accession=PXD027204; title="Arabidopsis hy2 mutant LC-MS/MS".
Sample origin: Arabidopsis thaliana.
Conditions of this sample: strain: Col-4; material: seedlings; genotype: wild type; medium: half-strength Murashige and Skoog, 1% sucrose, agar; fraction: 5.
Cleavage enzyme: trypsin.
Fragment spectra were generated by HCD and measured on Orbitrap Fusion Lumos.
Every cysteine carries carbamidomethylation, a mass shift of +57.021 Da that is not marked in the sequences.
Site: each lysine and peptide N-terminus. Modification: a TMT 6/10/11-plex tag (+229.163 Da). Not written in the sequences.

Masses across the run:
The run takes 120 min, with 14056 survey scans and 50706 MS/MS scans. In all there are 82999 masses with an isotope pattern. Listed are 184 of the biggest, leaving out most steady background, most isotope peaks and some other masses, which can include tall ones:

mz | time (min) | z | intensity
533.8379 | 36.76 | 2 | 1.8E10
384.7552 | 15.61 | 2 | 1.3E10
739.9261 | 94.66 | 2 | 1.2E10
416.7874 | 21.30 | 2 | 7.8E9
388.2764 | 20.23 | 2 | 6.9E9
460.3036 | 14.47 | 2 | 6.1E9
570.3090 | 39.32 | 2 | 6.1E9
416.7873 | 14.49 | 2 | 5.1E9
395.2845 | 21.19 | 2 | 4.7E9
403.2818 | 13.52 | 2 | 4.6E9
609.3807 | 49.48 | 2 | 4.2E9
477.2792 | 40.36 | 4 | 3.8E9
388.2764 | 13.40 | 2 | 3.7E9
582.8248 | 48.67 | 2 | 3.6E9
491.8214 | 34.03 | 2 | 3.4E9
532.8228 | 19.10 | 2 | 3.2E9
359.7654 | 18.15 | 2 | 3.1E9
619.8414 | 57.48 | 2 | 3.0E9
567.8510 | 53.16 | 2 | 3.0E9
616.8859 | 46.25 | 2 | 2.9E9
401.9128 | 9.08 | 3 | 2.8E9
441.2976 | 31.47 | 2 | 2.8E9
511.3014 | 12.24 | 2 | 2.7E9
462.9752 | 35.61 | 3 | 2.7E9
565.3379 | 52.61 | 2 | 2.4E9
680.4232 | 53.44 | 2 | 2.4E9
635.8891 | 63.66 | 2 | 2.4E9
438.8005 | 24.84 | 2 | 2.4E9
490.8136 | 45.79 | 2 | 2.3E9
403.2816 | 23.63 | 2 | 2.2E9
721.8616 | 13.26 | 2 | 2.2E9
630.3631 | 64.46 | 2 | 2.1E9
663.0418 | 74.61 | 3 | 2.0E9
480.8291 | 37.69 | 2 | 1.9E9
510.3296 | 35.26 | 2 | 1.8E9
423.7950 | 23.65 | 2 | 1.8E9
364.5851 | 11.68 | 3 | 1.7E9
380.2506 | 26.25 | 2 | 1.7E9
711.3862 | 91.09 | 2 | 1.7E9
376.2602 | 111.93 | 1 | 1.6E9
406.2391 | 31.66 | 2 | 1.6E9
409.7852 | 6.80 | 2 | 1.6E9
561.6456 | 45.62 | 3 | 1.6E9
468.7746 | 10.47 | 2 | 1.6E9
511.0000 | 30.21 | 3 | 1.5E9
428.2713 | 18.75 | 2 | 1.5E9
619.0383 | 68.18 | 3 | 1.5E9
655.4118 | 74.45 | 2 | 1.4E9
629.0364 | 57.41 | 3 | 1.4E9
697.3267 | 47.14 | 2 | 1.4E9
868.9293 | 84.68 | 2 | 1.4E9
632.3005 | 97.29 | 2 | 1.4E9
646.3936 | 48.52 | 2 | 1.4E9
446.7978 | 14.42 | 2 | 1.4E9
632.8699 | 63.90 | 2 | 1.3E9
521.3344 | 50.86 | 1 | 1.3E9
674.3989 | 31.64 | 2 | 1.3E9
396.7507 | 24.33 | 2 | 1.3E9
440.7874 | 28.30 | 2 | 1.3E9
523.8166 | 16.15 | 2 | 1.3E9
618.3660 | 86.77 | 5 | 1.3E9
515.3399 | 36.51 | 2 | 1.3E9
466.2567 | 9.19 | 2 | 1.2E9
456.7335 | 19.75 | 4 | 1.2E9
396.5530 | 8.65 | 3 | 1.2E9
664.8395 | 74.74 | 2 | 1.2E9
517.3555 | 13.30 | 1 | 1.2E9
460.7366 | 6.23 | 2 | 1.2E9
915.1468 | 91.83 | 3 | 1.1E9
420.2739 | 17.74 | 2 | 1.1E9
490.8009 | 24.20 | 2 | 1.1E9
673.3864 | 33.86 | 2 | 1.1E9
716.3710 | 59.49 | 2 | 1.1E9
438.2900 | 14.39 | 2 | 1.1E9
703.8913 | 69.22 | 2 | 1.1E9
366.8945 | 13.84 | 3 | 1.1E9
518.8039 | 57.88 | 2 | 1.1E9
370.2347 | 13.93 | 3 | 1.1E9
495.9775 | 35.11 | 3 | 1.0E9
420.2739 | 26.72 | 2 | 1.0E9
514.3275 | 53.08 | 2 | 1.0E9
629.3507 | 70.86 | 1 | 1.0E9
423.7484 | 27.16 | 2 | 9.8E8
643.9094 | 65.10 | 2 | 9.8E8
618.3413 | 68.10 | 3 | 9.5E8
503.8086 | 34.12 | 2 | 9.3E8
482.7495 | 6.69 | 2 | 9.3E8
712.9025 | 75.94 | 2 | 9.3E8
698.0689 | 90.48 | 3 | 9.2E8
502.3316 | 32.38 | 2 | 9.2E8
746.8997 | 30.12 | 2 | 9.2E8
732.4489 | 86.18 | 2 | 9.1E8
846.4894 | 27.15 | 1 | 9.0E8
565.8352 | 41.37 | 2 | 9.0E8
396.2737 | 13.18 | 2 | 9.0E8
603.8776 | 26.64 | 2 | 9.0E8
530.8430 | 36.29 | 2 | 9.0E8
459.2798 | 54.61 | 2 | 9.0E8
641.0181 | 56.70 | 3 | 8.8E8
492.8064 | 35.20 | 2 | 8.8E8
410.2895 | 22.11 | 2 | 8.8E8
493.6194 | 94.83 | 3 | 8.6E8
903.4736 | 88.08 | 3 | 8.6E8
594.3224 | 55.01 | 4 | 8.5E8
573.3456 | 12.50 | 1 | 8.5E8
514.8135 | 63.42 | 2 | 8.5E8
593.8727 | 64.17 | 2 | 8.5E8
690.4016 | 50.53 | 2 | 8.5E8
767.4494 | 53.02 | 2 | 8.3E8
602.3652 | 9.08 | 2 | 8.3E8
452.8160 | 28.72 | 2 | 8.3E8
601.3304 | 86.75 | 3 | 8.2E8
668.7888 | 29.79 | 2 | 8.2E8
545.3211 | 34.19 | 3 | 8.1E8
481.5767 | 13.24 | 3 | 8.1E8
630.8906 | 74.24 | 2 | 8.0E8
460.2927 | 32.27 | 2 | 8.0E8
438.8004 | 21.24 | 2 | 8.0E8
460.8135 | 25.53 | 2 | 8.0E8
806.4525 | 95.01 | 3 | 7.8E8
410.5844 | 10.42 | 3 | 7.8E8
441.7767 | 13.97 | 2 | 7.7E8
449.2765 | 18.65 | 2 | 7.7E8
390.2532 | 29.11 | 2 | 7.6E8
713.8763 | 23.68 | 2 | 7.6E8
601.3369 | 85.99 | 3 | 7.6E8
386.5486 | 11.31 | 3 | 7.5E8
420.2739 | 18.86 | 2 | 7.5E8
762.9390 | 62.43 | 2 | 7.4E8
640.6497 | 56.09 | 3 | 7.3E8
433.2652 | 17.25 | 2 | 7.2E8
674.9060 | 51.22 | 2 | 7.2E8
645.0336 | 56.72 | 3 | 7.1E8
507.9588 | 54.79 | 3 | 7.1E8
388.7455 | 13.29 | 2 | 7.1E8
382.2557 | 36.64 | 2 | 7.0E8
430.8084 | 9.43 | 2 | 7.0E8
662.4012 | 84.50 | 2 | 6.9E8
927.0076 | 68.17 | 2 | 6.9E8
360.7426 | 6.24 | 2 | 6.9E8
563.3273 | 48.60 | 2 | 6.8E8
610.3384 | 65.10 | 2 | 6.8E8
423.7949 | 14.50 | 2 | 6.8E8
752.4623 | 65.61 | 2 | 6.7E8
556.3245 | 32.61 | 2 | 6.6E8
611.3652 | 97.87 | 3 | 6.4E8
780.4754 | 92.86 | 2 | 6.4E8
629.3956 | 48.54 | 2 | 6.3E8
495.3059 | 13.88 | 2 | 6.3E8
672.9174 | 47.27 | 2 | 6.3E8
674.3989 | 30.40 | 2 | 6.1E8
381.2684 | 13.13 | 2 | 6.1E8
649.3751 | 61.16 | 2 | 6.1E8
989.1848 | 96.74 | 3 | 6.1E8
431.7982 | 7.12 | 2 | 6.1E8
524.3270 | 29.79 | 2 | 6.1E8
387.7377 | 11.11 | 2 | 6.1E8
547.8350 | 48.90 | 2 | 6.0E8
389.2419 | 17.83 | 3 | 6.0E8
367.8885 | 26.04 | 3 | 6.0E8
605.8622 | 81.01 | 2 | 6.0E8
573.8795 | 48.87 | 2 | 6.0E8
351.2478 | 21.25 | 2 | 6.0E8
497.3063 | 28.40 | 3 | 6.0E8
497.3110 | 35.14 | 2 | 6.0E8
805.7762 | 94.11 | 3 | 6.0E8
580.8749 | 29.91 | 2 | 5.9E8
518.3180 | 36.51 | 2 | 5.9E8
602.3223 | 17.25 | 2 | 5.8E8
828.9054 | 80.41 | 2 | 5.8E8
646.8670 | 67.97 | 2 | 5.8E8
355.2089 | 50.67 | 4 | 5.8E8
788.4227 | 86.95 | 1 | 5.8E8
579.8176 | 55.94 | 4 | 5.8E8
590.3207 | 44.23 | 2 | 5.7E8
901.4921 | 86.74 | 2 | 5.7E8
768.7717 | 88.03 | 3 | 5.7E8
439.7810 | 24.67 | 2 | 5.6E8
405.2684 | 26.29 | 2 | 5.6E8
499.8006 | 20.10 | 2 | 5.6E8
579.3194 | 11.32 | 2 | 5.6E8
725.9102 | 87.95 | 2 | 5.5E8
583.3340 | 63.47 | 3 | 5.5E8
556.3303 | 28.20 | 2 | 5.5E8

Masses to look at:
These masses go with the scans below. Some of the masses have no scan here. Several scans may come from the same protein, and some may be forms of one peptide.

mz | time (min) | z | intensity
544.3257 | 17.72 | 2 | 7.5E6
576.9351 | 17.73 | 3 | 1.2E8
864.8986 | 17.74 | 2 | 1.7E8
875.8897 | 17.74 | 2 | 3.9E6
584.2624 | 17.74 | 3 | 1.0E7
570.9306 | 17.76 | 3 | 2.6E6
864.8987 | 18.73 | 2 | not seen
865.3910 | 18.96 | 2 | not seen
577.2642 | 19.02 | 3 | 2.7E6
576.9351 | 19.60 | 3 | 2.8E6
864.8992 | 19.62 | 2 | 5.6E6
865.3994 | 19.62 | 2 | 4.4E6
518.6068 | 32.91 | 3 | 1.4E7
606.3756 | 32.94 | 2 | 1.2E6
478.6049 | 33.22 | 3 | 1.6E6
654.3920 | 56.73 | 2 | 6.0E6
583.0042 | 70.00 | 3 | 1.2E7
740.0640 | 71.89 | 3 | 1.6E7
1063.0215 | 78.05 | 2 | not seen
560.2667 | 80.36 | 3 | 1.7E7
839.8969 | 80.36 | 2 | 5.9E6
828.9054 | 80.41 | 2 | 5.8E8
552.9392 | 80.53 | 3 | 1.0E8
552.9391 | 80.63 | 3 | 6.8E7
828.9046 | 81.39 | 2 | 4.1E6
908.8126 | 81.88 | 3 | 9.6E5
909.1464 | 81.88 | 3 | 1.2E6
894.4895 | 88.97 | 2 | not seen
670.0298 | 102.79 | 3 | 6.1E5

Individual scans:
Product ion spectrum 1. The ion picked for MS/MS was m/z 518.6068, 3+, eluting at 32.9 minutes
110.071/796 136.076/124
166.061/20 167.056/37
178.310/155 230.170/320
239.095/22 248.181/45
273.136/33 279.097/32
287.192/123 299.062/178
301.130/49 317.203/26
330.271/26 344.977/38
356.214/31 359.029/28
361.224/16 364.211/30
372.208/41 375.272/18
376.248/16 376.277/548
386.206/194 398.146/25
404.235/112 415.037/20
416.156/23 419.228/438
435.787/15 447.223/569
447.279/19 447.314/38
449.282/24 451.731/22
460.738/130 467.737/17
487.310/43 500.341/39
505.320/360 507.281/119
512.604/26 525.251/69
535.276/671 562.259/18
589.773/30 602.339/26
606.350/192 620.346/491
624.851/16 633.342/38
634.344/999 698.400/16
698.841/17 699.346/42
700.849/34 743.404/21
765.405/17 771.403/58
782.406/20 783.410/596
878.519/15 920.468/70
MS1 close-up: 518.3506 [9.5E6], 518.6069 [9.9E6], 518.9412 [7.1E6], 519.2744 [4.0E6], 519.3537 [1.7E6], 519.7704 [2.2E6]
Peak assignments:
* 634.344 = b4
* 110.071 = immonium H
* 535.276 = b3
* 783.410 = y4
* 376.277 = y1
* 620.346 = y3
* 505.320 = y2
* 230.170 = whole tag
* 386.206 = b5(2+)
* 606.350 = a4
* 460.738 = y5(2+)
* 136.076 = immonium Y
* 507.281 = a3
* 404.235 = b2
* 920.468 = y5
* 525.251 = b7(2+)
* 771.403 = b5
* 301.130 = HY internal
* 487.310 = y2-H2O
* 273.136 = HY-CO internal
* 279.097 = YD internal
* 589.773 = b8(2+)
* 512.604 = precursor-H2O(3+)
* 317.203 = b1
* 602.339 = y3-H2O
* 416.156 = HYD internal
* 451.731 = y5-H2O(2+)
* 743.404 = a5
* 467.737 = b6(2+)
* 765.405 = y4-H2O
ID: SSMVHYDEK 99%
From: Anthranilate synthase beta subunit 1, chloroplastic (ASB1, Q42565) (or a close relative)

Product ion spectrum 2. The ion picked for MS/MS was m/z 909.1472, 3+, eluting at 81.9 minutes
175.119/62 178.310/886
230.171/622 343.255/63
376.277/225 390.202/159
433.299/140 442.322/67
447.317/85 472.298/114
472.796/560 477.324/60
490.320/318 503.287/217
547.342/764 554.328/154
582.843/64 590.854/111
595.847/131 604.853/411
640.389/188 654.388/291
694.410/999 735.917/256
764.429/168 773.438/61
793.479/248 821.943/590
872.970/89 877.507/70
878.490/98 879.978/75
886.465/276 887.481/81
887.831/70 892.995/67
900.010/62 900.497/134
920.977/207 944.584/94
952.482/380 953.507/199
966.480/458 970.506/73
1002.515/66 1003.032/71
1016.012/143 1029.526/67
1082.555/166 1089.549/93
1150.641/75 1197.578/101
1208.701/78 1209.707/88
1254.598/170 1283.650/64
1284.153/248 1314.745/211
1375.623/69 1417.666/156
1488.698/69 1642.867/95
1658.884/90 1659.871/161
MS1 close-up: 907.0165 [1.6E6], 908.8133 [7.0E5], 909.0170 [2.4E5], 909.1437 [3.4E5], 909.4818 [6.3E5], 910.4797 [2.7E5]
Peak assignments:
* 694.410 = y5
* 547.342 = y4
* 230.171 = whole tag
* 821.943 = b10(2+)
* 472.796 = b4(2+)
* 966.480 = b12(2+)
* 604.853 = b6(2+)
* 490.320 = y3
* 654.388 = b7(2+)
* 886.465 = b11(2+)
* 735.917 = b8(2+)
* 793.479 = y6
* 376.277 = y1
* 953.507 = y7
* 1254.598 = y10
* 764.429 = b9(2+)
* 1082.555 = y8
* 1417.666 = y11
* 554.328 = b5(2+)
* 1016.012 = b13(2+)
* 433.299 = y2
* 595.847 = b6-H2O(2+)
* 472.298 = b2
* 1197.578 = y9
* 1642.867 = b10
* 944.584 = b4
* 1089.549 = b14(2+)
* 1209.707 = b6 iso1
* 1208.701 = b6
* 343.255 = b1
ID: IEKDYTVYGDECVFGGGK picked at isotope +1 99%
From: Urease (URE, Q9SR52)

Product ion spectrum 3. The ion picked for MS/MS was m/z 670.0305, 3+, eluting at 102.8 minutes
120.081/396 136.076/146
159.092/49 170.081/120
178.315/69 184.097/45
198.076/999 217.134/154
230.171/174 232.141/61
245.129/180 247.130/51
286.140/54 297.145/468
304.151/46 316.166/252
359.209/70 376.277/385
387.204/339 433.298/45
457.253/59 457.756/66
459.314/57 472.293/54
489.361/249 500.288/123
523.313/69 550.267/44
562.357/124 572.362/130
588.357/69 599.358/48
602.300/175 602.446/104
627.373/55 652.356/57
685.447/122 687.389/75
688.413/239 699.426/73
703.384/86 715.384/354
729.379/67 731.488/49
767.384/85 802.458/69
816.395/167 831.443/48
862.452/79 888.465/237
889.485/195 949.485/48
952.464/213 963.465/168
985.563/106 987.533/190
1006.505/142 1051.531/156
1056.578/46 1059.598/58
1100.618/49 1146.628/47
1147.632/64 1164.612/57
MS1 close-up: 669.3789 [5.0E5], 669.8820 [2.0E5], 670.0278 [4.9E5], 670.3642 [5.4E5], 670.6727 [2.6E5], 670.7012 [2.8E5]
Peak assignments:
* 120.081 = immonium F
* 715.384 = b5
* 688.413 = y6
* 889.485 = y8
* 602.300 = b4
* 230.171 = whole tag
* 1006.505 = b8
* 862.452 = b6
* 687.389 = a5
* 802.458 = y7
* 1147.632 = y11 iso1
* 232.141 = y2
* 1059.598 = y10
* 949.485 = b7
* 1146.628 = y11
ID: GEEGLFSGLSNPFIVGR 50% / GEEGLFSGLSNPFLVGR 50%
Leucine and isoleucine cannot be told apart here.
From: Anthranilate synthase beta subunit 1, chloroplastic (ASB1, Q42565) (or a close relative)

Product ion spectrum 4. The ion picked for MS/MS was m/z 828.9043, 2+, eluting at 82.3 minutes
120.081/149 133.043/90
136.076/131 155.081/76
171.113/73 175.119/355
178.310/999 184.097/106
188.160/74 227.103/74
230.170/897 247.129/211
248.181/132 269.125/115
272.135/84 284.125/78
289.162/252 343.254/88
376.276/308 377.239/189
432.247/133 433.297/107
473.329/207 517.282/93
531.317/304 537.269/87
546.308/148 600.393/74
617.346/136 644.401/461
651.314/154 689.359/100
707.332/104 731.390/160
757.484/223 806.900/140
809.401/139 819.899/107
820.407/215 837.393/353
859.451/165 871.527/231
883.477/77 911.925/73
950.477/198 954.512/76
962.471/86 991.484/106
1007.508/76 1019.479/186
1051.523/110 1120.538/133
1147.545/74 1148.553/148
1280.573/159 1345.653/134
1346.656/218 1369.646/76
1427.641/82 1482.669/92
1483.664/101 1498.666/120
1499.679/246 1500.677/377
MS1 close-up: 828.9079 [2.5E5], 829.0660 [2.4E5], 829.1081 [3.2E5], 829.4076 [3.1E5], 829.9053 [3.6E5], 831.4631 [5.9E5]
Peak assignments:
* 230.170 = whole tag
* 175.119 = y1
* 837.393 = b4
* 289.162 = y2
* 950.477 = b5
* 377.239 = b1
* 1280.573 = y10
* 651.314 = b3
* 120.081 = immonium F
* 809.401 = a4
* 1120.538 = y9
* 1051.523 = b6
* 819.899 = precursor-H2O(2+)
* 707.332 = y6
* 133.043 = immonium C(cam)
* 537.269 = b2
* 272.135 = y2-NH3
ID: FCNWITSTENR 99%
From: Photosystem II protein D1 (psbA, P83755)

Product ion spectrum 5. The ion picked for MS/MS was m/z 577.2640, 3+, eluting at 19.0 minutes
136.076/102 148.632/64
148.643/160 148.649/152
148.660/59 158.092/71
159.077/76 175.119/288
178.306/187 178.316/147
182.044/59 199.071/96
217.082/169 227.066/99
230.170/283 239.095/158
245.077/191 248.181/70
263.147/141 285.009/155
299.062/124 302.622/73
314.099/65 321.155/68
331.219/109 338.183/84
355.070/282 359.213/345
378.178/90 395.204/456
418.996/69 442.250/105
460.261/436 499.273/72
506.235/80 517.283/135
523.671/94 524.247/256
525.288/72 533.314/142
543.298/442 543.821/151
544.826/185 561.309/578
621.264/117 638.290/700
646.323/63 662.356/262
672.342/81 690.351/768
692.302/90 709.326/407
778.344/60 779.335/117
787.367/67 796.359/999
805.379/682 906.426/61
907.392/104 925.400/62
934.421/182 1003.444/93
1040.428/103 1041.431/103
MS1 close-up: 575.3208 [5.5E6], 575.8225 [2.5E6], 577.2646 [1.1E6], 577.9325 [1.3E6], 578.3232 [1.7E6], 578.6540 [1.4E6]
Peak assignments:
* 796.359 = y7
* 690.351 = b4
* 638.290 = y5
* 805.379 = b5
* 561.309 = b3
* 395.204 = y3
* 543.298 = b3-H2O
* 460.261 = b2
* 709.326 = y6
* 359.213 = b1
* 175.119 = y1
* 230.170 = whole tag
* 662.356 = a4
* 524.247 = y4
* 245.077 = EN(deam) internal
* 934.421 = b6
* 217.082 = ES internal
* 533.314 = a3
* 621.264 = y5-NH3
* 779.335 = y7-NH3
* 331.219 = a1
* 442.250 = b2-H2O
* 907.392 = y8-H2O
* 1041.431 = y9 iso1
* 1040.428 = y9
* 136.076 = immonium Y
* 227.066 = EN(deam)-H2O internal
* 199.071 = ES-H2O internal
* 1003.444 = b7-H2O
* 692.302 = y6-NH3
* 378.178 = y3-NH3
* 338.183 = y2
* 672.342 = b4-H2O
* 506.235 = y4-H2O
* 159.077 = SA internal
* 158.092 = y1-NH3
* 321.155 = y2-NH3
* 787.367 = b5-H2O
* 925.400 = y8
* 906.426 = a6
* 778.344 = y7-H2O
ID: ETTEN(deam)ESANEGYR 99%
From: Photosystem II protein D1 (psbA, P83755)

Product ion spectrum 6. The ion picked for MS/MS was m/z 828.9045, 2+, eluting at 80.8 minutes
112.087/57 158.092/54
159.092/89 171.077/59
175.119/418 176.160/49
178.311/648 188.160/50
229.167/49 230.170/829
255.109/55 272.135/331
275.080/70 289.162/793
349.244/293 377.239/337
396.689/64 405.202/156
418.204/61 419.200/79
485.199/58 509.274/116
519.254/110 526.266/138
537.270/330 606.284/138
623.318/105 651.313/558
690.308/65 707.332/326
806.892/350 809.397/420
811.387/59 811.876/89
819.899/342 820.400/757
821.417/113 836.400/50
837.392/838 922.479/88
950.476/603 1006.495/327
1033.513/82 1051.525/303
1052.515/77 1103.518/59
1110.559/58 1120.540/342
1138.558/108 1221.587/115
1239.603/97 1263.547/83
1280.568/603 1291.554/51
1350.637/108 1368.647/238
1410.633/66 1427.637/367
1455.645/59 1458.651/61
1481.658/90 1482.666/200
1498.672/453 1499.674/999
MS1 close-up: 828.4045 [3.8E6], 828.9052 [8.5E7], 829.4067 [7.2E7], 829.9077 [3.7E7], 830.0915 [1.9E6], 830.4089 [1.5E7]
Same precursor as scan 4. Shared peaks include that scan's b4, b5, b6, y1, y2, y6, y9 and y10.
Peak assignments:
* 837.392 = b4
* 230.170 = whole tag
* 289.162 = y2
* 950.476 = b5
* 1280.568 = y10
* 651.313 = b3
* 809.397 = a4
* 175.119 = y1
* 1120.540 = y9
* 819.899 = precursor-H2O(2+)
* 377.239 = b1
* 272.135 = y2-NH3
* 537.270 = b2
* 1006.495 = y8
* 707.332 = y6
* 1051.525 = b6
* 349.244 = a1
* 1368.647 = b9
* 606.284 = y5
* 509.274 = a2
* 1221.587 = b8-H2O
* 519.254 = y4
* 1350.637 = b9-H2O
* 1138.558 = b7
* 623.318 = a3
* 1239.603 = b8
* 159.092 = immonium W
* 922.479 = a5
* 1263.547 = y10-NH3
* 1033.513 = b6-H2O
* 275.080 = CN internal
* 690.308 = y6-NH3
* 418.204 = y3
* 1103.518 = y9-NH3
* 1110.559 = a7
* 112.087 = immonium R-NH3
* 158.092 = y1-NH3
ID: FCNWITSTENR 99%
From: Photosystem II protein D1 (psbA, P83755)

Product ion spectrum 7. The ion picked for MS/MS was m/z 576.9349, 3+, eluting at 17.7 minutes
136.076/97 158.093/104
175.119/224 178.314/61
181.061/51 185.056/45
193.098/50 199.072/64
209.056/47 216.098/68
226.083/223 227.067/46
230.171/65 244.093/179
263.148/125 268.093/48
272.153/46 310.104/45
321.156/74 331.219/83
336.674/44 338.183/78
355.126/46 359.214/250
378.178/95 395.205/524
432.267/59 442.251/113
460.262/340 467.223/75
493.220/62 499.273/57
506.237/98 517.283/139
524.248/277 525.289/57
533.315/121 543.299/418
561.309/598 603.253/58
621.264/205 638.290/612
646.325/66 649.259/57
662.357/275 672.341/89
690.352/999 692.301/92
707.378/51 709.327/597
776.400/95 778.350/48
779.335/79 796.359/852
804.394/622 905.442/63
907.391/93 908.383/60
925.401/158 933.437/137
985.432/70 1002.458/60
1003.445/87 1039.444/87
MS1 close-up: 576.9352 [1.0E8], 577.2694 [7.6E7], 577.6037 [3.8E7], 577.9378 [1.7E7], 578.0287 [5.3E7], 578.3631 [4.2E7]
Compared with scan 5, this peptide measures about 0.99 Da lighter. Recurring here: scan 5's y1, y2, y3, y4, y5, y6, y7 and y8. Shifted by that mass: scan 5's b5 to 804.394, b6 to 933.437, y9 to 1039.444.
Peak assignments:
* 690.352 = b4
* 796.359 = y7
* 804.394 = b5
* 638.290 = y5
* 561.309 = b3
* 709.327 = y6
* 395.205 = y3
* 543.299 = b3-H2O
* 460.262 = b2
* 524.248 = y4
* 662.357 = a4
* 359.214 = b1
* 175.119 = y1
* 226.083 = EN-H2O internal
* 621.264 = y5-NH3
* 244.093 = EN internal
* 925.401 = y8
* 933.437 = b6
* 533.315 = a3
* 442.251 = b2-H2O
* 158.093 = y1-NH3
* 506.237 = y4-H2O
* 136.076 = immonium Y
* 378.178 = y3-NH3
* 776.400 = a5
* 907.391 = y8-H2O
* 692.301 = y6-NH3
* 672.341 = b4-H2O
* 1003.445 = b7-NH3
* 1039.444 = y9
* 331.219 = a1
* 779.335 = y7-NH3
* 338.183 = y2
* 321.156 = y2-NH3
* 216.098 = EN-CO internal
* 230.171 = whole tag
* 905.442 = a6
* 1002.458 = b7-H2O
* 908.383 = y8-NH3
* 432.267 = a2
* 778.350 = y7-H2O
ID: ETTENESANEGYR 99%
From: Photosystem II protein D1 (psbA, P83755)

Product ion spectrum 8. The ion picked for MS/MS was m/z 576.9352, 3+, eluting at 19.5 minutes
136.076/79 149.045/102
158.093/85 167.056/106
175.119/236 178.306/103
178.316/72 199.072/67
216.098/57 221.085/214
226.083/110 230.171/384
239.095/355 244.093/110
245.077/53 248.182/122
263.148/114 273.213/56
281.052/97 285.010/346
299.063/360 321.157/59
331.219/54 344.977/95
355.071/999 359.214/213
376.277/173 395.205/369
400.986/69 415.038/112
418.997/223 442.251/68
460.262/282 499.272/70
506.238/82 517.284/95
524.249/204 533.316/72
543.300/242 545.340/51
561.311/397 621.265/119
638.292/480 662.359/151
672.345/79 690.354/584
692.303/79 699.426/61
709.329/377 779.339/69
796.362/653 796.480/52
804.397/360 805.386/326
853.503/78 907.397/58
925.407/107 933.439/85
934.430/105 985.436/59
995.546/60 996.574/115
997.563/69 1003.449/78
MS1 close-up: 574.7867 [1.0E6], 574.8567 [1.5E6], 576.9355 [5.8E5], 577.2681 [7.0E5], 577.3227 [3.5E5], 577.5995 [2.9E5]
Same precursor as scan 7, but 2 min later. Shared peaks include that scan's b6, y1, y3, y4, y5, y6, y7 and y8.
Peak assignments:
* 796.362 = y7
* 690.354 = b4
* 638.292 = y5
* 561.311 = b3
* 230.171 = whole tag
* 709.329 = y6
* 395.205 = y3
* 804.397 = b5
* 460.262 = b2
* 543.300 = b3-H2O
* 175.119 = y1
* 359.214 = b1
* 524.249 = y4
* 662.359 = a4
* 621.265 = y5-NH3
* 244.093 = EN internal
* 226.083 = EN-H2O internal
* 925.407 = y8
* 158.093 = y1-NH3
* 933.439 = b6
* 506.238 = y4-H2O
* 672.345 = b4-H2O
* 692.303 = y6-NH3
* 136.076 = immonium Y
* 1003.449 = b7-NH3
* 533.316 = a3
* 779.339 = y7-NH3
* 442.251 = b2-H2O
* 321.157 = y2-NH3
* 907.397 = y8-H2O
* 216.098 = EN-CO internal
* 331.219 = a1
ID: ETTENESANEGYR 99%
From: Photosystem II protein D1 (psbA, P83755)

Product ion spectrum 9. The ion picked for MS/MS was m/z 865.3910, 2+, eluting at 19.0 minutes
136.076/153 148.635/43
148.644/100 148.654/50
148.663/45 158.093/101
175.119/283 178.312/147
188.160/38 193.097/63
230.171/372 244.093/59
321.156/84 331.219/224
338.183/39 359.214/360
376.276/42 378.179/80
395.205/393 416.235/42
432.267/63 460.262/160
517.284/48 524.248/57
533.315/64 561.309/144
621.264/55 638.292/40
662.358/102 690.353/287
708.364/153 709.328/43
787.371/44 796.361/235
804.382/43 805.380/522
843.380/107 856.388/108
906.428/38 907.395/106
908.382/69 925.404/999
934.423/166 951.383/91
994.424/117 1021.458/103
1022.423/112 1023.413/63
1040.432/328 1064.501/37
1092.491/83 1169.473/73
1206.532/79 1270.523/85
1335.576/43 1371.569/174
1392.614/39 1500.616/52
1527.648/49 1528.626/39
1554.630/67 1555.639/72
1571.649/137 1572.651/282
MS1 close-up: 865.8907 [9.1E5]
Same neutral mass as scan 5, at another charge and at about the same time. The peaks in common include scan 5's y2, y3, y4, y5, y6, y7, y8 and y9.
Peak assignments:
* 925.404 = y8
* 805.380 = b5
* 395.205 = y3
* 230.171 = whole tag
* 359.214 = b1
* 1040.432 = y9
* 690.353 = b4
* 175.119 = y1
* 796.361 = y7
* 331.219 = a1
* 1371.569 = y12
* 934.423 = b6
* 460.262 = b2
* 136.076 = immonium Y
* 561.309 = b3
* 1022.423 = y9-H2O
* 856.388 = precursor-H2O(2+)
* 907.395 = y8-H2O
* 1021.458 = b7
* 662.358 = a4
* 158.093 = y1-NH3
* 1270.523 = y11
* 321.156 = y2-NH3
* 1092.491 = b8
* 378.179 = y3-NH3
* 1206.532 = b9
* 1169.473 = y10
* 908.382 = y8-NH3
* 533.315 = a3
* 432.267 = a2
* 1023.413 = y9-NH3
* 244.093 = NE internal
* 524.248 = y4
* 621.264 = y5-NH3
* 787.371 = b5-H2O
* 1335.576 = b10
* 709.328 = y6
* 638.292 = y5
* 338.183 = y2
* 906.428 = a6
* 1064.501 = a8
ID: ETTEN(deam)ESANEGYR 99%
From: Photosystem II protein D1 (psbA, P83755)

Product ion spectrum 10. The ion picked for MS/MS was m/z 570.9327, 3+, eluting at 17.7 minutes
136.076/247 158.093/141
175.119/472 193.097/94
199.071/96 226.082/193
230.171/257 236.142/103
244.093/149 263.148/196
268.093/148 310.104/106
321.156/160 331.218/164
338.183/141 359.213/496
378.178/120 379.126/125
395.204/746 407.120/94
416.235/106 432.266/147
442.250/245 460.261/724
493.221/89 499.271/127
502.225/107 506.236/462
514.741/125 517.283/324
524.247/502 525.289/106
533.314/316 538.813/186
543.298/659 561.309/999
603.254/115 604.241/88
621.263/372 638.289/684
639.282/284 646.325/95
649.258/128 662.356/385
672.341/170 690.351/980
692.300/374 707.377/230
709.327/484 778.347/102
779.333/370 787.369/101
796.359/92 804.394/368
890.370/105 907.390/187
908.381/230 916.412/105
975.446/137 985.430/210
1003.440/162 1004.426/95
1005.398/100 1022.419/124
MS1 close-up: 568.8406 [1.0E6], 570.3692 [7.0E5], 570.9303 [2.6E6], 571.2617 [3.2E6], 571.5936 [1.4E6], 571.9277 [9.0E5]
Against scan 7, this peptide measures about 18.01 Da lighter. Recurring here: scan 7's b5, y1, y2, y3, y4, y5, y6 and y7. Shifted by that mass: that scan's y8 to 907.390.
Peak assignments:
* 561.309 = b3
* 690.351 = b4
* 395.204 = y3
* 460.261 = b2
* 638.289 = y5
* 543.298 = b3-H2O
* 524.247 = y4
* 359.213 = b1
* 709.327 = y6
* 175.119 = y1
* 506.236 = y4-H2O
* 662.356 = a4
* 692.300 = y6-NH3
* 621.263 = y5-NH3
* 779.333 = y7-NH3
* 804.394 = b5
* 533.314 = a3
* 230.171 = whole tag
* 136.076 = immonium Y
* 442.250 = b2-H2O
* 985.430 = b7-NH3
* 226.082 = NE(-h2o) internal
* 907.390 = y8
* 672.341 = b4-H2O
* 331.218 = a1
* 321.156 = y2-NH3
* 244.093 = EN internal
* 432.266 = a2
* 158.093 = y1-NH3
* 338.183 = y2
* 378.178 = y3-NH3
* 890.370 = y8-NH3
* 778.347 = y7-H2O
* 787.369 = b5-NH3
* 199.071 = E(-h2o)S internal
* 796.359 = y7
ID: ETTENE(-h2o)SANEGYR 60% / ETTENES(-h2o)ANEGYR 30%
The peaks do not settle the modification site.
From: Photosystem II protein D1 (psbA, P83755)

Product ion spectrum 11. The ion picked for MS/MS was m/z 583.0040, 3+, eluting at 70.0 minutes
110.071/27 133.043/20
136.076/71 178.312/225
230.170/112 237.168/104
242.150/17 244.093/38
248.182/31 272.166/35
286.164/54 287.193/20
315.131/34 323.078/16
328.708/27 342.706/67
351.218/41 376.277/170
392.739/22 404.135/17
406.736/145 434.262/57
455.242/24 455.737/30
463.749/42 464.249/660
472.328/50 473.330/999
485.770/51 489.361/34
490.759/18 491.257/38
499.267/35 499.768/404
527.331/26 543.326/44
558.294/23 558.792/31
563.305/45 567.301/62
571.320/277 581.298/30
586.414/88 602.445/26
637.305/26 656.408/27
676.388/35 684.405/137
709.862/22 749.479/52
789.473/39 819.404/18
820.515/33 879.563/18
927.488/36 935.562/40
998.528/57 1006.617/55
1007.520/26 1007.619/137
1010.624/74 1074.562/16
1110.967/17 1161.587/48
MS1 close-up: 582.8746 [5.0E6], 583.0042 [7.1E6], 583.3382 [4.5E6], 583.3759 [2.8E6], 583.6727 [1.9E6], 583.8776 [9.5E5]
Peak assignments:
* 473.330 = y2
* 464.249 = b6(2+)
* 499.768 = b7(2+)
* 571.320 = b3
* 376.277 = y1
* 406.736 = b5(2+)
* 684.405 = b4
* 230.170 = whole tag
* 237.168 = y2(2+)
* 586.414 = y3
* 136.076 = immonium Y
* 342.706 = b4(2+)
* 434.262 = b2
* 998.528 = b7
* 286.164 = b3(2+)
* 749.479 = y4
* 1161.587 = b8
* 543.326 = a3
* 244.093 = QD internal
* 491.257 = b7-NH3(2+)
* 927.488 = b6
* 315.131 = QDA internal
* 820.515 = y5
* 581.298 = b8(2+)
* 455.737 = b6-NH3(2+)
* 110.071 = immonium H
* 656.408 = a4
* 455.242 = b6-H2O(2+)
* 490.759 = b7-H2O(2+)
* 242.150 = IQ internal
ID: FGHIQDAYIPK 99%
From: hypothetical protein (AT9943_LOCUS17721, A0A7G2F3V0)

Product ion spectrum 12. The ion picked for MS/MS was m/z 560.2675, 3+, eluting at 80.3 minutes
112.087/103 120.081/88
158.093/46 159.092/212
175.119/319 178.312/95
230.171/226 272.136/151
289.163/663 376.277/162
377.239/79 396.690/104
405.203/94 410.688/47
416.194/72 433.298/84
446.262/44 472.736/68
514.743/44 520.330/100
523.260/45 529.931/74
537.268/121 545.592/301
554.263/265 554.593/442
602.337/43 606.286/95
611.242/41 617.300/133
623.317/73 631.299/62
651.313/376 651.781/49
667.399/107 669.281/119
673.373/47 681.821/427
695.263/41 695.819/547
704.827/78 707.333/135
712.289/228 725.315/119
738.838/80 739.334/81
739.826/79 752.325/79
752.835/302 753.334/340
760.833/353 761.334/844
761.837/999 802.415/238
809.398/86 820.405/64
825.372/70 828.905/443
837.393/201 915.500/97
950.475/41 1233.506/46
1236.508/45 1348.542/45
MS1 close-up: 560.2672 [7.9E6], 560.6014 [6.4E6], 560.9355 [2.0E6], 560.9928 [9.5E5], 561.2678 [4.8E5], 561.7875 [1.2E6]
Against scan 6, this peptide measures about 21.99 Da heavier. Shared peaks include scan 6's b1, b2, b3, b4, b5, y1 and y2.
Peak assignments:
* 289.163 = y2
* 554.593 = precursor-NH3(3+)
* 651.313 = b3
* 175.119 = y1
* 554.263 = precursor-H2O(3+)
* 712.289 = y6-NH3
* 230.171 = whole tag
* 159.092 = immonium W
* 837.393 = b4
* 272.136 = y2-NH3
* 537.268 = b2
* 112.087 = immonium R-NH3
* 120.081 = immonium F
* 809.398 = a4
* 377.239 = b1
* 623.317 = a3
* 825.372 = y7-NH3
* 651.781 = y10(2+)
* 158.093 = y1-NH3
* 514.743 = y8(2+)
* 950.475 = b5
* 611.242 = y5-NH3
ID: FCNWITSTENR + a sodium ion in place of a proton (+21.982 Da) (site open) 90%
From: Photosystem II protein D1 (psbA, P83755)

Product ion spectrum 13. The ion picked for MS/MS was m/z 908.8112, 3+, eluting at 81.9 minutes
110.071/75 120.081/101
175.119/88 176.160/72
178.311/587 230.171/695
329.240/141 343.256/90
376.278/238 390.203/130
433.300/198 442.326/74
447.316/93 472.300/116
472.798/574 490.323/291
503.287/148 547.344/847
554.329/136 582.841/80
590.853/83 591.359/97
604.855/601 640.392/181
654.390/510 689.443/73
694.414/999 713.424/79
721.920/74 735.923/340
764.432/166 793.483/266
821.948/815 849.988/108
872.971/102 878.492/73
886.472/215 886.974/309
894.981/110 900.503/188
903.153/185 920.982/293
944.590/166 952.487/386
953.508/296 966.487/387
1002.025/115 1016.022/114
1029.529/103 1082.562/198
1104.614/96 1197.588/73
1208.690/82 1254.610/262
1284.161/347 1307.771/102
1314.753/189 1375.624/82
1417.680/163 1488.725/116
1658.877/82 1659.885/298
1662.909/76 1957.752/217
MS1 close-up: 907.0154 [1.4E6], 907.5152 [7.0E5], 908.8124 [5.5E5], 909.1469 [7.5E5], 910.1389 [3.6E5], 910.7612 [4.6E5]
Peak assignments:
* 694.414 = y5
* 547.344 = y4
* 821.948 = b10(2+)
* 230.171 = whole tag
* 604.855 = b6(2+)
* 472.798 = b4(2+)
* 654.390 = b7(2+)
* 966.487 = b12(2+)
* 735.923 = b8(2+)
* 886.974 = b11(2+) iso1
* 953.508 = y7
* 490.323 = y3
* 793.483 = y6
* 1254.610 = y10
* 376.278 = y1
* 886.472 = b11(2+)
* 433.300 = y2
* 1082.562 = y8
* 944.590 = b4
* 764.432 = b9(2+)
* 1417.680 = y11
* 554.329 = b5(2+)
* 472.300 = b2
* 1016.022 = b13(2+)
* 1307.771 = b7
* 120.081 = immonium F
* 343.256 = b1
* 1197.588 = y9
ID: IEKDYTVYGDECVFGGGK 99%
From: Urease (URE, Q9SR52)

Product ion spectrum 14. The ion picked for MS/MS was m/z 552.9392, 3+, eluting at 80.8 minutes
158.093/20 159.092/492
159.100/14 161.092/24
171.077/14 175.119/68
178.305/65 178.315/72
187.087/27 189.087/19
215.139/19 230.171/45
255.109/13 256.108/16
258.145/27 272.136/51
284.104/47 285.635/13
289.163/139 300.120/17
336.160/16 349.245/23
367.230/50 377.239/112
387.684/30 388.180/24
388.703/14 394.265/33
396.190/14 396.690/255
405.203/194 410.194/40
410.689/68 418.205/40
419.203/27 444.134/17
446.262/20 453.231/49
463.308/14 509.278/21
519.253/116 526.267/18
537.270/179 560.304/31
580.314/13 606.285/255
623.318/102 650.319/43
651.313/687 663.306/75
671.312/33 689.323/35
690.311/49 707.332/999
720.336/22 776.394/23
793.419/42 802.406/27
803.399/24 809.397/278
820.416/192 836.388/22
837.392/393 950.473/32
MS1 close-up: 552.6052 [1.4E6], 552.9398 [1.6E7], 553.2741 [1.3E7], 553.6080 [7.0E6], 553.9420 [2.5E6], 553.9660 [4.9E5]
Same neutral mass as scan 6, in a different charge state and at about the same time. The peaks in common include scan 6's b4, b5, y1, y2, y3, y4, y5 and y6.
Peak assignments:
* 707.332 = y6
* 651.313 = b3
* 159.092 = immonium W
* 837.392 = b4
* 809.397 = a4
* 606.285 = y5
* 820.416 = y7
* 537.270 = b2
* 289.163 = y2
* 519.253 = y4
* 377.239 = b1
* 623.318 = a3
* 175.119 = y1
* 272.136 = y2-NH3
* 690.311 = y6-NH3
* 230.171 = whole tag
* 418.205 = y3
* 689.323 = y6-H2O
* 950.473 = b5
* 802.406 = y7-H2O
* 161.092 = TS-CO internal
* 349.245 = a1
* 509.278 = a2
* 158.093 = y1-NH3
* 215.139 = IT internal
* 189.087 = TS internal
* 171.077 = TS-H2O internal
ID: FCNWITSTENR 99%
From: Photosystem II protein D1 (psbA, P83755)

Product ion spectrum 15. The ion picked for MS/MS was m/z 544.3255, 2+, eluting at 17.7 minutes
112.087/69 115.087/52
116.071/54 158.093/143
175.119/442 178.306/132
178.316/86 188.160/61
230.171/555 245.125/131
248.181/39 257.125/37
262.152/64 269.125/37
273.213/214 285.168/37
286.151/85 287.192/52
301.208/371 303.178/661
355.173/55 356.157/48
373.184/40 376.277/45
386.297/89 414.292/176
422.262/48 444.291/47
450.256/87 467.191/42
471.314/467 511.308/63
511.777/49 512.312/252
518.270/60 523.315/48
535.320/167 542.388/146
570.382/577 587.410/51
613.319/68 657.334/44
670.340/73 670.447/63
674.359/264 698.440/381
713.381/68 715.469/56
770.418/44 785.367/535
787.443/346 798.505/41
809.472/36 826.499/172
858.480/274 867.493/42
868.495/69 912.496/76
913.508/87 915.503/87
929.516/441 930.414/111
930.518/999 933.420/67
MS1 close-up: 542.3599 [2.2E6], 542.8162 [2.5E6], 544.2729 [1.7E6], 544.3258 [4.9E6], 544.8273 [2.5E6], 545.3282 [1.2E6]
Peak assignments:
* 570.382 = b4
* 230.171 = whole tag
* 471.314 = b3
* 175.119 = y1
* 698.440 = b5
* 301.208 = b1
* 787.443 = y7
* 674.359 = y6
* 273.213 = a1
* 414.292 = b2
* 826.499 = b6
* 535.320 = precursor-H2O(2+)
* 542.388 = a4
* 158.093 = y1-NH3
* 245.125 = y2-NH3
* 386.297 = a2
* 112.087 = immonium R-NH3
* 262.152 = y2
* 670.447 = a5
* 518.270 = y4
* 770.418 = y7-NH3
* 657.334 = y6-NH3
* 798.505 = a6
* 373.184 = y3-NH3
* 257.125 = QQ internal
* 809.472 = b6-NH3
ID: AIGVQQSR 99%
From: Cyclin-dependent kinases regulatory subunit 1 (CKS1, O23249) (or a close relative)

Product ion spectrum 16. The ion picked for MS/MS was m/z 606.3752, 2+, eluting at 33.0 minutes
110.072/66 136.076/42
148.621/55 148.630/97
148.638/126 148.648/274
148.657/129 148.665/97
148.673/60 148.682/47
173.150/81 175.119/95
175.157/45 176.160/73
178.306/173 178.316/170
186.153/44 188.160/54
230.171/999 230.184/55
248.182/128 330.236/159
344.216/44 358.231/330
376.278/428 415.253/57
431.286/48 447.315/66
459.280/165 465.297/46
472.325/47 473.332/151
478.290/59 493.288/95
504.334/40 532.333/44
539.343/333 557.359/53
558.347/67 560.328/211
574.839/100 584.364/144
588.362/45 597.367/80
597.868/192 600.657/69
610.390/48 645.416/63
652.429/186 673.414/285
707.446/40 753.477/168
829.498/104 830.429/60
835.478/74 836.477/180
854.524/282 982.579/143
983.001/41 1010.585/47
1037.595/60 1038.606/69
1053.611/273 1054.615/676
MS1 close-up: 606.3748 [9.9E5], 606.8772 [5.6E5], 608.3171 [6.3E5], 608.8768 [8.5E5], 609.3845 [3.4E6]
Peak assignments:
* 230.171 = whole tag
* 376.278 = y1
* 539.343 = y2
* 673.414 = b5
* 560.328 = b4
* 597.868 = precursor-NH3(2+)
* 652.429 = y3
* 836.477 = b6
* 753.477 = y4
* 459.280 = b3
* 597.367 = precursor-H2O(2+)
* 645.416 = a5
* 431.286 = a3
* 532.333 = a4
* 136.076 = immonium Y
ID: AASTLYK 30%
From: Anthranilate synthase beta subunit 1, chloroplastic (ASB1, Q42565), if the peptide is right

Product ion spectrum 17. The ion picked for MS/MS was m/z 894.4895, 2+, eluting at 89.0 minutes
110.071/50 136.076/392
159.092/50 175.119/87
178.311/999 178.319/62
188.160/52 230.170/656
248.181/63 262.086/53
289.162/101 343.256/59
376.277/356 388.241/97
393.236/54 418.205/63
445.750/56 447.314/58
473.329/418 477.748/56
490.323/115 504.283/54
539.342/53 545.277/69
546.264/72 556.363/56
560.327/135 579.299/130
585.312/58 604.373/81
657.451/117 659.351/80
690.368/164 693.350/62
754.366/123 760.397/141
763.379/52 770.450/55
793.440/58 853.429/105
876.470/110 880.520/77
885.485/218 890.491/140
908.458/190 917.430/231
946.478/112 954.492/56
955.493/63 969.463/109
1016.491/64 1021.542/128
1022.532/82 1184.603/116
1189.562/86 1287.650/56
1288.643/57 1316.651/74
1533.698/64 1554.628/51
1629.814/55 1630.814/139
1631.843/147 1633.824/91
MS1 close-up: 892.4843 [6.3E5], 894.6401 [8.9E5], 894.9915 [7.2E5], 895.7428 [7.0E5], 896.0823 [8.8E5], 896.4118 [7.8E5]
Peak assignments:
* 230.170 = whole tag
* 473.329 = y2
* 136.076 = immonium Y
* 376.277 = y1
* 885.485 = precursor-H2O(2+)
* 908.458 = b6
* 579.299 = b3
* 1021.542 = b7
* 1184.603 = b8
* 604.373 = y3
* 880.520 = y5
* 393.236 = b1
ID: YGEITDLYMPK 99%
From: hypothetical protein (AT9943_LOCUS17721, A0A7G2F3V0)
Looks chimeric with: M(ox)VYDYYASGAEDQWTLQENR (3+), giving y1 175.119, y2 289.162, y3 418.205, y4 546.264, y5 659.351, b4 754.366, y6 760.397, b5 917.430, y7 946.478, y9 1189.562, y13 1533.698

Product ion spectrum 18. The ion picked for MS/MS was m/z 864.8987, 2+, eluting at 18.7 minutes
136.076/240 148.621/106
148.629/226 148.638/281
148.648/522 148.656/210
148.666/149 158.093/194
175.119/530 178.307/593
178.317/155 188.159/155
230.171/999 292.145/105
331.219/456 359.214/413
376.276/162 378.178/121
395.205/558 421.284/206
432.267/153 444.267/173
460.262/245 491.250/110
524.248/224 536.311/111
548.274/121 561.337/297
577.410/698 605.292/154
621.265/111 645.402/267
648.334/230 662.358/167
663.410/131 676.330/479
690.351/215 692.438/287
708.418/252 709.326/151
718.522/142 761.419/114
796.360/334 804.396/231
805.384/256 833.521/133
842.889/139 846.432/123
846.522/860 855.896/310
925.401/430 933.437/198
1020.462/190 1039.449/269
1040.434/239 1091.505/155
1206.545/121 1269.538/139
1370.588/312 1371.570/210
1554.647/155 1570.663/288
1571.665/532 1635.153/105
The same neutral mass as scan 7, at another charge. Shared peaks include that scan's b6, y1, y3, y4, y6, y7, y8 and y9.
Peak assignments:
* 230.171 = whole tag
* 395.205 = y3
* 175.119 = y1
* 331.219 = a1
* 925.401 = y8
* 359.214 = b1
* 796.360 = y7
* 1370.588 = y12
* 855.896 = precursor-H2O(2+)
* 1039.449 = y9
* 460.262 = b2
* 136.076 = immonium Y
* 804.396 = b5
* 524.248 = y4
* 690.351 = b4
* 933.437 = b6
* 158.093 = y1-NH3
* 1020.462 = b7
* 662.358 = a4
* 1091.505 = b8
* 432.267 = a2
* 709.326 = y6
* 1269.538 = y11
* 378.178 = y3-NH3
* 621.265 = y5-NH3
ID: ETTENESANEGYR 99%
From: Photosystem II protein D1 (psbA, P83755)

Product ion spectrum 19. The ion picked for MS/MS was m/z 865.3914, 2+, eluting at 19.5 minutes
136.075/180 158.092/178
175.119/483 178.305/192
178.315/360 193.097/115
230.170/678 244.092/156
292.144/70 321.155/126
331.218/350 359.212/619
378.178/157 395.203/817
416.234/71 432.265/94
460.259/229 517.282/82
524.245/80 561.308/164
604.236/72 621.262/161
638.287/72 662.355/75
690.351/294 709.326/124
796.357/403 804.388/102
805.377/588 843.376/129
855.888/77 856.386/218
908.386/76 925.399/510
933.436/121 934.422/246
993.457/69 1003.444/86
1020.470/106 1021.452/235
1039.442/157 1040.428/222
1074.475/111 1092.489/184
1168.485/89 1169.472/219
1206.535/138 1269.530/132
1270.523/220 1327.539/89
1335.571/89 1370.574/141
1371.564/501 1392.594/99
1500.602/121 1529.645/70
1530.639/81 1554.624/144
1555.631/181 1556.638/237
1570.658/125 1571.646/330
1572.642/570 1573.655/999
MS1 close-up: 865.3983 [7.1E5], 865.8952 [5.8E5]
Same precursor as scan 9. Recurring here: scan 9's y5, y6, y7, y8, y9, y10, y11 and y12.
Peak assignments:
* 395.203 = y3
* 230.170 = whole tag
* 359.212 = b1
* 805.377 = b5
* 925.399 = y8
* 1371.564 = y12
* 175.119 = y1
* 796.357 = y7
* 331.218 = a1
* 690.351 = b4
* 934.422 = b6
* 1021.452 = b7
* 460.259 = b2
* 1040.428 = y9
* 1270.523 = y11
* 1169.472 = y10
* 856.386 = precursor-H2O(2+)
* 1092.489 = b8
* 136.075 = immonium Y
* 158.092 = y1-NH3
* 561.308 = b3
* 621.262 = y5-NH3
* 378.178 = y3-NH3
* 244.092 = NE internal
* 1206.535 = b9
* 321.155 = y2-NH3
* 709.326 = y6
* 1074.475 = b8-H2O
* 1392.594 = b11
* 432.265 = a2
* 1335.571 = b10
* 1003.444 = b7-H2O
* 524.245 = y4
* 662.355 = a4
* 638.287 = y5
* 993.457 = a7
ID: ETTEN(deam)ESANEGYR 99%
From: Photosystem II protein D1 (psbA, P83755)

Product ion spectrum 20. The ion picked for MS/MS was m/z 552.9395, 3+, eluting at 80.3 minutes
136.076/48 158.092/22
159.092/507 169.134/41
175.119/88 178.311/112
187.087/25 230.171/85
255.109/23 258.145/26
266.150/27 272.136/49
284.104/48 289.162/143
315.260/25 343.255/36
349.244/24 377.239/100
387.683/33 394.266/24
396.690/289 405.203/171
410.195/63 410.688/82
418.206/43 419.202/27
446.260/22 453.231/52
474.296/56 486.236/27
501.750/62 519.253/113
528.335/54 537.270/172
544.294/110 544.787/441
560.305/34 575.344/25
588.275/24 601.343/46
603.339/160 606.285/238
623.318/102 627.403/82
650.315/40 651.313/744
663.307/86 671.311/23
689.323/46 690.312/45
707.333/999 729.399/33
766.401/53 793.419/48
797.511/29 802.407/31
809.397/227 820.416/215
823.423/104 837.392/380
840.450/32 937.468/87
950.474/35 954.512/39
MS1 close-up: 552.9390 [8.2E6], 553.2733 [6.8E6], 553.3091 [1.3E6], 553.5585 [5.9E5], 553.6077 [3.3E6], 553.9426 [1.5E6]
Same precursor as scan 14. The peaks in common include scan 14's b5, y1, y2, y3, y4, y5, y6 and y7.
Peak assignments:
* 707.333 = y6
* 651.313 = b3
* 159.092 = immonium W
* 837.392 = b4
* 606.285 = y5
* 809.397 = a4
* 820.416 = y7
* 537.270 = b2
* 289.162 = y2
* 519.253 = y4
* 623.318 = a3
* 377.239 = b1
* 175.119 = y1
* 230.171 = whole tag
* 272.136 = y2-NH3
* 689.323 = y6-H2O
* 690.312 = y6-NH3
* 418.206 = y3
* 950.474 = b5
* 802.407 = y7-H2O
* 588.275 = y5-H2O
* 349.244 = a1
* 158.092 = y1-NH3
ID: FCNWITSTENR 99%
From: Photosystem II protein D1 (psbA, P83755)
Looks chimeric with: QIGVIGWGSQGPAQAQNLR (4+), giving b3 528.335, y5 601.343, b4 627.403, y6 729.399, b6 797.511, y9 954.512

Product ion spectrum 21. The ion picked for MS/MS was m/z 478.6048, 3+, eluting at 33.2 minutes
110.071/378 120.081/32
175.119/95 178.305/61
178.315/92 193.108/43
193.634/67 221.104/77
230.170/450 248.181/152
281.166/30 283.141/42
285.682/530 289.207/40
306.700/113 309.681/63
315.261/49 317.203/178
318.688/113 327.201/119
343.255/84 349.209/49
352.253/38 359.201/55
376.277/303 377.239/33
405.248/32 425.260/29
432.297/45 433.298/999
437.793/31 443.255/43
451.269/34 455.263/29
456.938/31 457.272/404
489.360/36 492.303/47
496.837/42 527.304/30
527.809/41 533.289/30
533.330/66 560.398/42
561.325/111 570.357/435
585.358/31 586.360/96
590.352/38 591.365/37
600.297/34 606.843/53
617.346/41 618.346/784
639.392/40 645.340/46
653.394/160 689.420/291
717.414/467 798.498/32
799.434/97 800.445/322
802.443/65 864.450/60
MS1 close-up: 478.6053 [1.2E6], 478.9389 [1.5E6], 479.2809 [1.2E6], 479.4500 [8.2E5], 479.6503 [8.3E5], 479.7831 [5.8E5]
Peak assignments:
* 433.298 = y2
* 618.346 = b4
* 285.682 = y3(2+)
* 717.414 = b5
* 230.170 = whole tag
* 570.357 = y3
* 457.272 = precursor-CH4SO(3+)
* 110.071 = immonium H
* 376.277 = y1
* 689.420 = a5
* 317.203 = b1
* 653.394 = y4-CH4SO
* 327.201 = y4-CH4SO(2+)
* 561.325 = b3
* 799.434 = y5-NH3
* 533.330 = a3
* 864.450 = b6
* 359.201 = y4(2+)
* 289.207 = a1
* 590.352 = a4
* 120.081 = immonium F
ID: SPFGVM(ox)HGK 99%
From: Anthranilate synthase beta subunit 1, chloroplastic (ASB1, Q42565) (or a close relative)

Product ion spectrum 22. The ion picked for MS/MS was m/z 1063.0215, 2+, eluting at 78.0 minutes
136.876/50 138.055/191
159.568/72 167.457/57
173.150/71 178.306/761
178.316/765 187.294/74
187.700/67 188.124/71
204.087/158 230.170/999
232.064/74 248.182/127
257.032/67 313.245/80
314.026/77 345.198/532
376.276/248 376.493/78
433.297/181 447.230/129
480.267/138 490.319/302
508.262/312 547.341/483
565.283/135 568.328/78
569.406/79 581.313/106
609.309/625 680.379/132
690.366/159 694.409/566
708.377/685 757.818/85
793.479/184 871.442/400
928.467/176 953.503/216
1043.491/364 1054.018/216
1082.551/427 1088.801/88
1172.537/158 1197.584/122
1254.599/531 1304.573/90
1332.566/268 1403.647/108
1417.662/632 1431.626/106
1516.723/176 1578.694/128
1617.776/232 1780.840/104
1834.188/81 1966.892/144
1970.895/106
Compared with scan 13, this peptide measures about 599.38 Da lighter. Shared peaks include that scan's y4, y5, y6, y7, y8, y9, y10 and y11. Moved by the same mass: scan 13's b4 to 345.198 (b1 here), b7 to 708.377 (b4 here).
Peak assignments:
* 230.170 = whole tag
* 708.377 = b4
* 1417.662 = y11
* 609.309 = b3
* 694.409 = y5
* 345.198 = b1
* 1254.599 = y10
* 547.341 = y4
* 1082.551 = y8
* 871.442 = b5
* 1043.491 = b7
* 508.262 = b2
* 490.319 = y3
* 1332.566 = b9
* 376.276 = y1
* 1617.776 = y13
* 1054.018 = precursor-H2O(2+)
* 953.503 = y7
* 793.479 = y6
* 433.297 = y2
* 1516.723 = y12
* 928.467 = b6
* 690.366 = b4-H2O
* 1172.537 = b8
* 480.267 = a2
* 680.379 = a4
* 1578.694 = b11
* 1197.584 = y9
* 581.313 = a3
* 1431.626 = b10
* 1780.840 = y14
* 1304.573 = a9
ID: DYTVYGDECVFGGGK 99%
From: Urease (URE, Q9SR52)

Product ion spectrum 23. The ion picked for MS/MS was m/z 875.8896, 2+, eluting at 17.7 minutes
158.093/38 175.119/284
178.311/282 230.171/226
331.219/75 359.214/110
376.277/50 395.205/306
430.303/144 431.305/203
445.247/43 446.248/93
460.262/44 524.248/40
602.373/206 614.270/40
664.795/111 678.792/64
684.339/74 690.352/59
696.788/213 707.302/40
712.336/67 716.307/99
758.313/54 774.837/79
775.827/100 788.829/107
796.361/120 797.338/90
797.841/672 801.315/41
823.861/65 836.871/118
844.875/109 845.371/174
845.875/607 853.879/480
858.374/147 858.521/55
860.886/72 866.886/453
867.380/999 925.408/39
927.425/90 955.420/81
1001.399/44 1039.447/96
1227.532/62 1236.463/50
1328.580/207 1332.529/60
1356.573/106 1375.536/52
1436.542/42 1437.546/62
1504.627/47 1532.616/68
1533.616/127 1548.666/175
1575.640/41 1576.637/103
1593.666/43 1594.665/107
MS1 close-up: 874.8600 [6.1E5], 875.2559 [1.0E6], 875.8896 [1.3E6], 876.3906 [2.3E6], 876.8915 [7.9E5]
Relative to scan 8, the neutral mass is about 21.98 Da heavier. Recurring here: that scan's b1, b2, y1, y3, y4, y7 and y8. Shifted by that mass: that scan's b4 to 712.336, b6 to 955.420.
Peak assignments:
* 867.380 = precursor-NH3(2+)
* 866.886 = precursor-H2O(2+)
* 395.205 = y3
* 175.119 = y1
* 230.171 = whole tag
* 696.788 = y12(2+)
* 1328.580 = a10
* 796.361 = y7
* 359.214 = b1
* 1356.573 = b10
* 1039.447 = y9
* 927.425 = a6
* 955.420 = b6
* 331.219 = a1
* 684.339 = a4
* 712.336 = b4
* 1227.532 = b9
* 1375.536 = y12-NH3
* 460.262 = b2
* 524.248 = y4
* 925.408 = y8
* 158.093 = y1-NH3
ID: ETTENESANEGYR, carrying a sodium ion in place of a proton (+21.982 Da) at an undetermined site 90%
From: Photosystem II protein D1 (psbA, P83755)

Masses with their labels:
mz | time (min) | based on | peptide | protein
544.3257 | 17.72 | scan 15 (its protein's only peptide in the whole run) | AIGVQQSR | CKS1 (or a close relative) (rests on one peptide)
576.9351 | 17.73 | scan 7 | ETTENESANEGYR | psbA
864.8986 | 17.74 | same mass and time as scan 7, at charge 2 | ETTENESANEGYR | psbA
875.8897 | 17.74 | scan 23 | ETTENESANEGYR + a sodium ion in place of a proton (+21.982 Da) (site open) | psbA
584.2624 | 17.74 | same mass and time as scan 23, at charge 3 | ETTENESANEGYR and a sodium ion in place of a proton (+21.982 Da), position not fixed by the fragments | psbA
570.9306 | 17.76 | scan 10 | ETTENE(-h2o)SANEGYR (site uncertain) | psbA
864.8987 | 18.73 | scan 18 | ETTENESANEGYR | psbA
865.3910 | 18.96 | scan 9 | ETTEN(deam)ESANEGYR | psbA
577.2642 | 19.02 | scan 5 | ETTEN(deam)ESANEGYR | psbA
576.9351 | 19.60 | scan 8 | ETTENESANEGYR | psbA
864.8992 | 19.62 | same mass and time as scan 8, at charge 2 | ETTENESANEGYR | psbA
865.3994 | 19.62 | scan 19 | ETTEN(deam)ESANEGYR | psbA
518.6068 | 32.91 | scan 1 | SSMVHYDEK | ASB1 (or a close relative)
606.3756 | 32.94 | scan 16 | AASTLYK (only a guess) | ASB1, if the peptide is right
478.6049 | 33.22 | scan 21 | SPFGVM(ox)HGK | ASB1 (or a close relative)
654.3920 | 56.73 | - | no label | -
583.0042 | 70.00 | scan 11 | FGHIQDAYIPK | hypothetical protein (A0A7G2F3V0)
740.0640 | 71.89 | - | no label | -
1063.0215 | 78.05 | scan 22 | DYTVYGDECVFGGGK | URE
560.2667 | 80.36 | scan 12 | FCNWITSTENR with a sodium ion in place of a proton (+21.982 Da) (unlocalised) | psbA
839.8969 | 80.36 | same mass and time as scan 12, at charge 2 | FCNWITSTENR + a sodium ion in place of a proton (+21.982 Da) (site open) | psbA
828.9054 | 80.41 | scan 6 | FCNWITSTENR | psbA
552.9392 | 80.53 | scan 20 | FCNWITSTENR | psbA
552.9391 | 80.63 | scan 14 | FCNWITSTENR | psbA
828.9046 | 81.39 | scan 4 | FCNWITSTENR | psbA
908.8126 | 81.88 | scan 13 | IEKDYTVYGDECVFGGGK | URE
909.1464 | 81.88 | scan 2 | IEKDYTVYGDECVFGGGK picked at isotope +1 | URE
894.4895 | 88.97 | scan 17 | YGEITDLYMPK | hypothetical protein (A0A7G2F3V0)
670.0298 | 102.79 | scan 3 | GEEGLFSGLSNPFIVGR (I or L uncertain) | ASB1 (or a close relative)

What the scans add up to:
- Scans 1, 3 and 21: 3 peptides of Anthranilate synthase beta subunit 1, chloroplastic (ASB1, Q42565). These scans cover residues 169-203 of its 276 residues. Each could also come from a close relative. Scan 16 may belong here too.
- Scans 2, 13 and 22: 2 peptides of Urease (URE, Q9SR52). These scans cover residues 300-317 of its 838 residues.
- Scans 4, 5, 6, 7, 8, 9, 10, 12, 14, 18, 19, 20 and 23: 2 peptides of Photosystem II protein D1 (psbA, P83755). These scans cover residues 17-27 and 226-238 of its 353 residues.
- Scans 11 and 17: 2 peptides of hypothetical protein (AT9943_LOCUS17721, A0A7G2F3V0). These scans cover residues 141-151 and 290-300 of its 406 residues.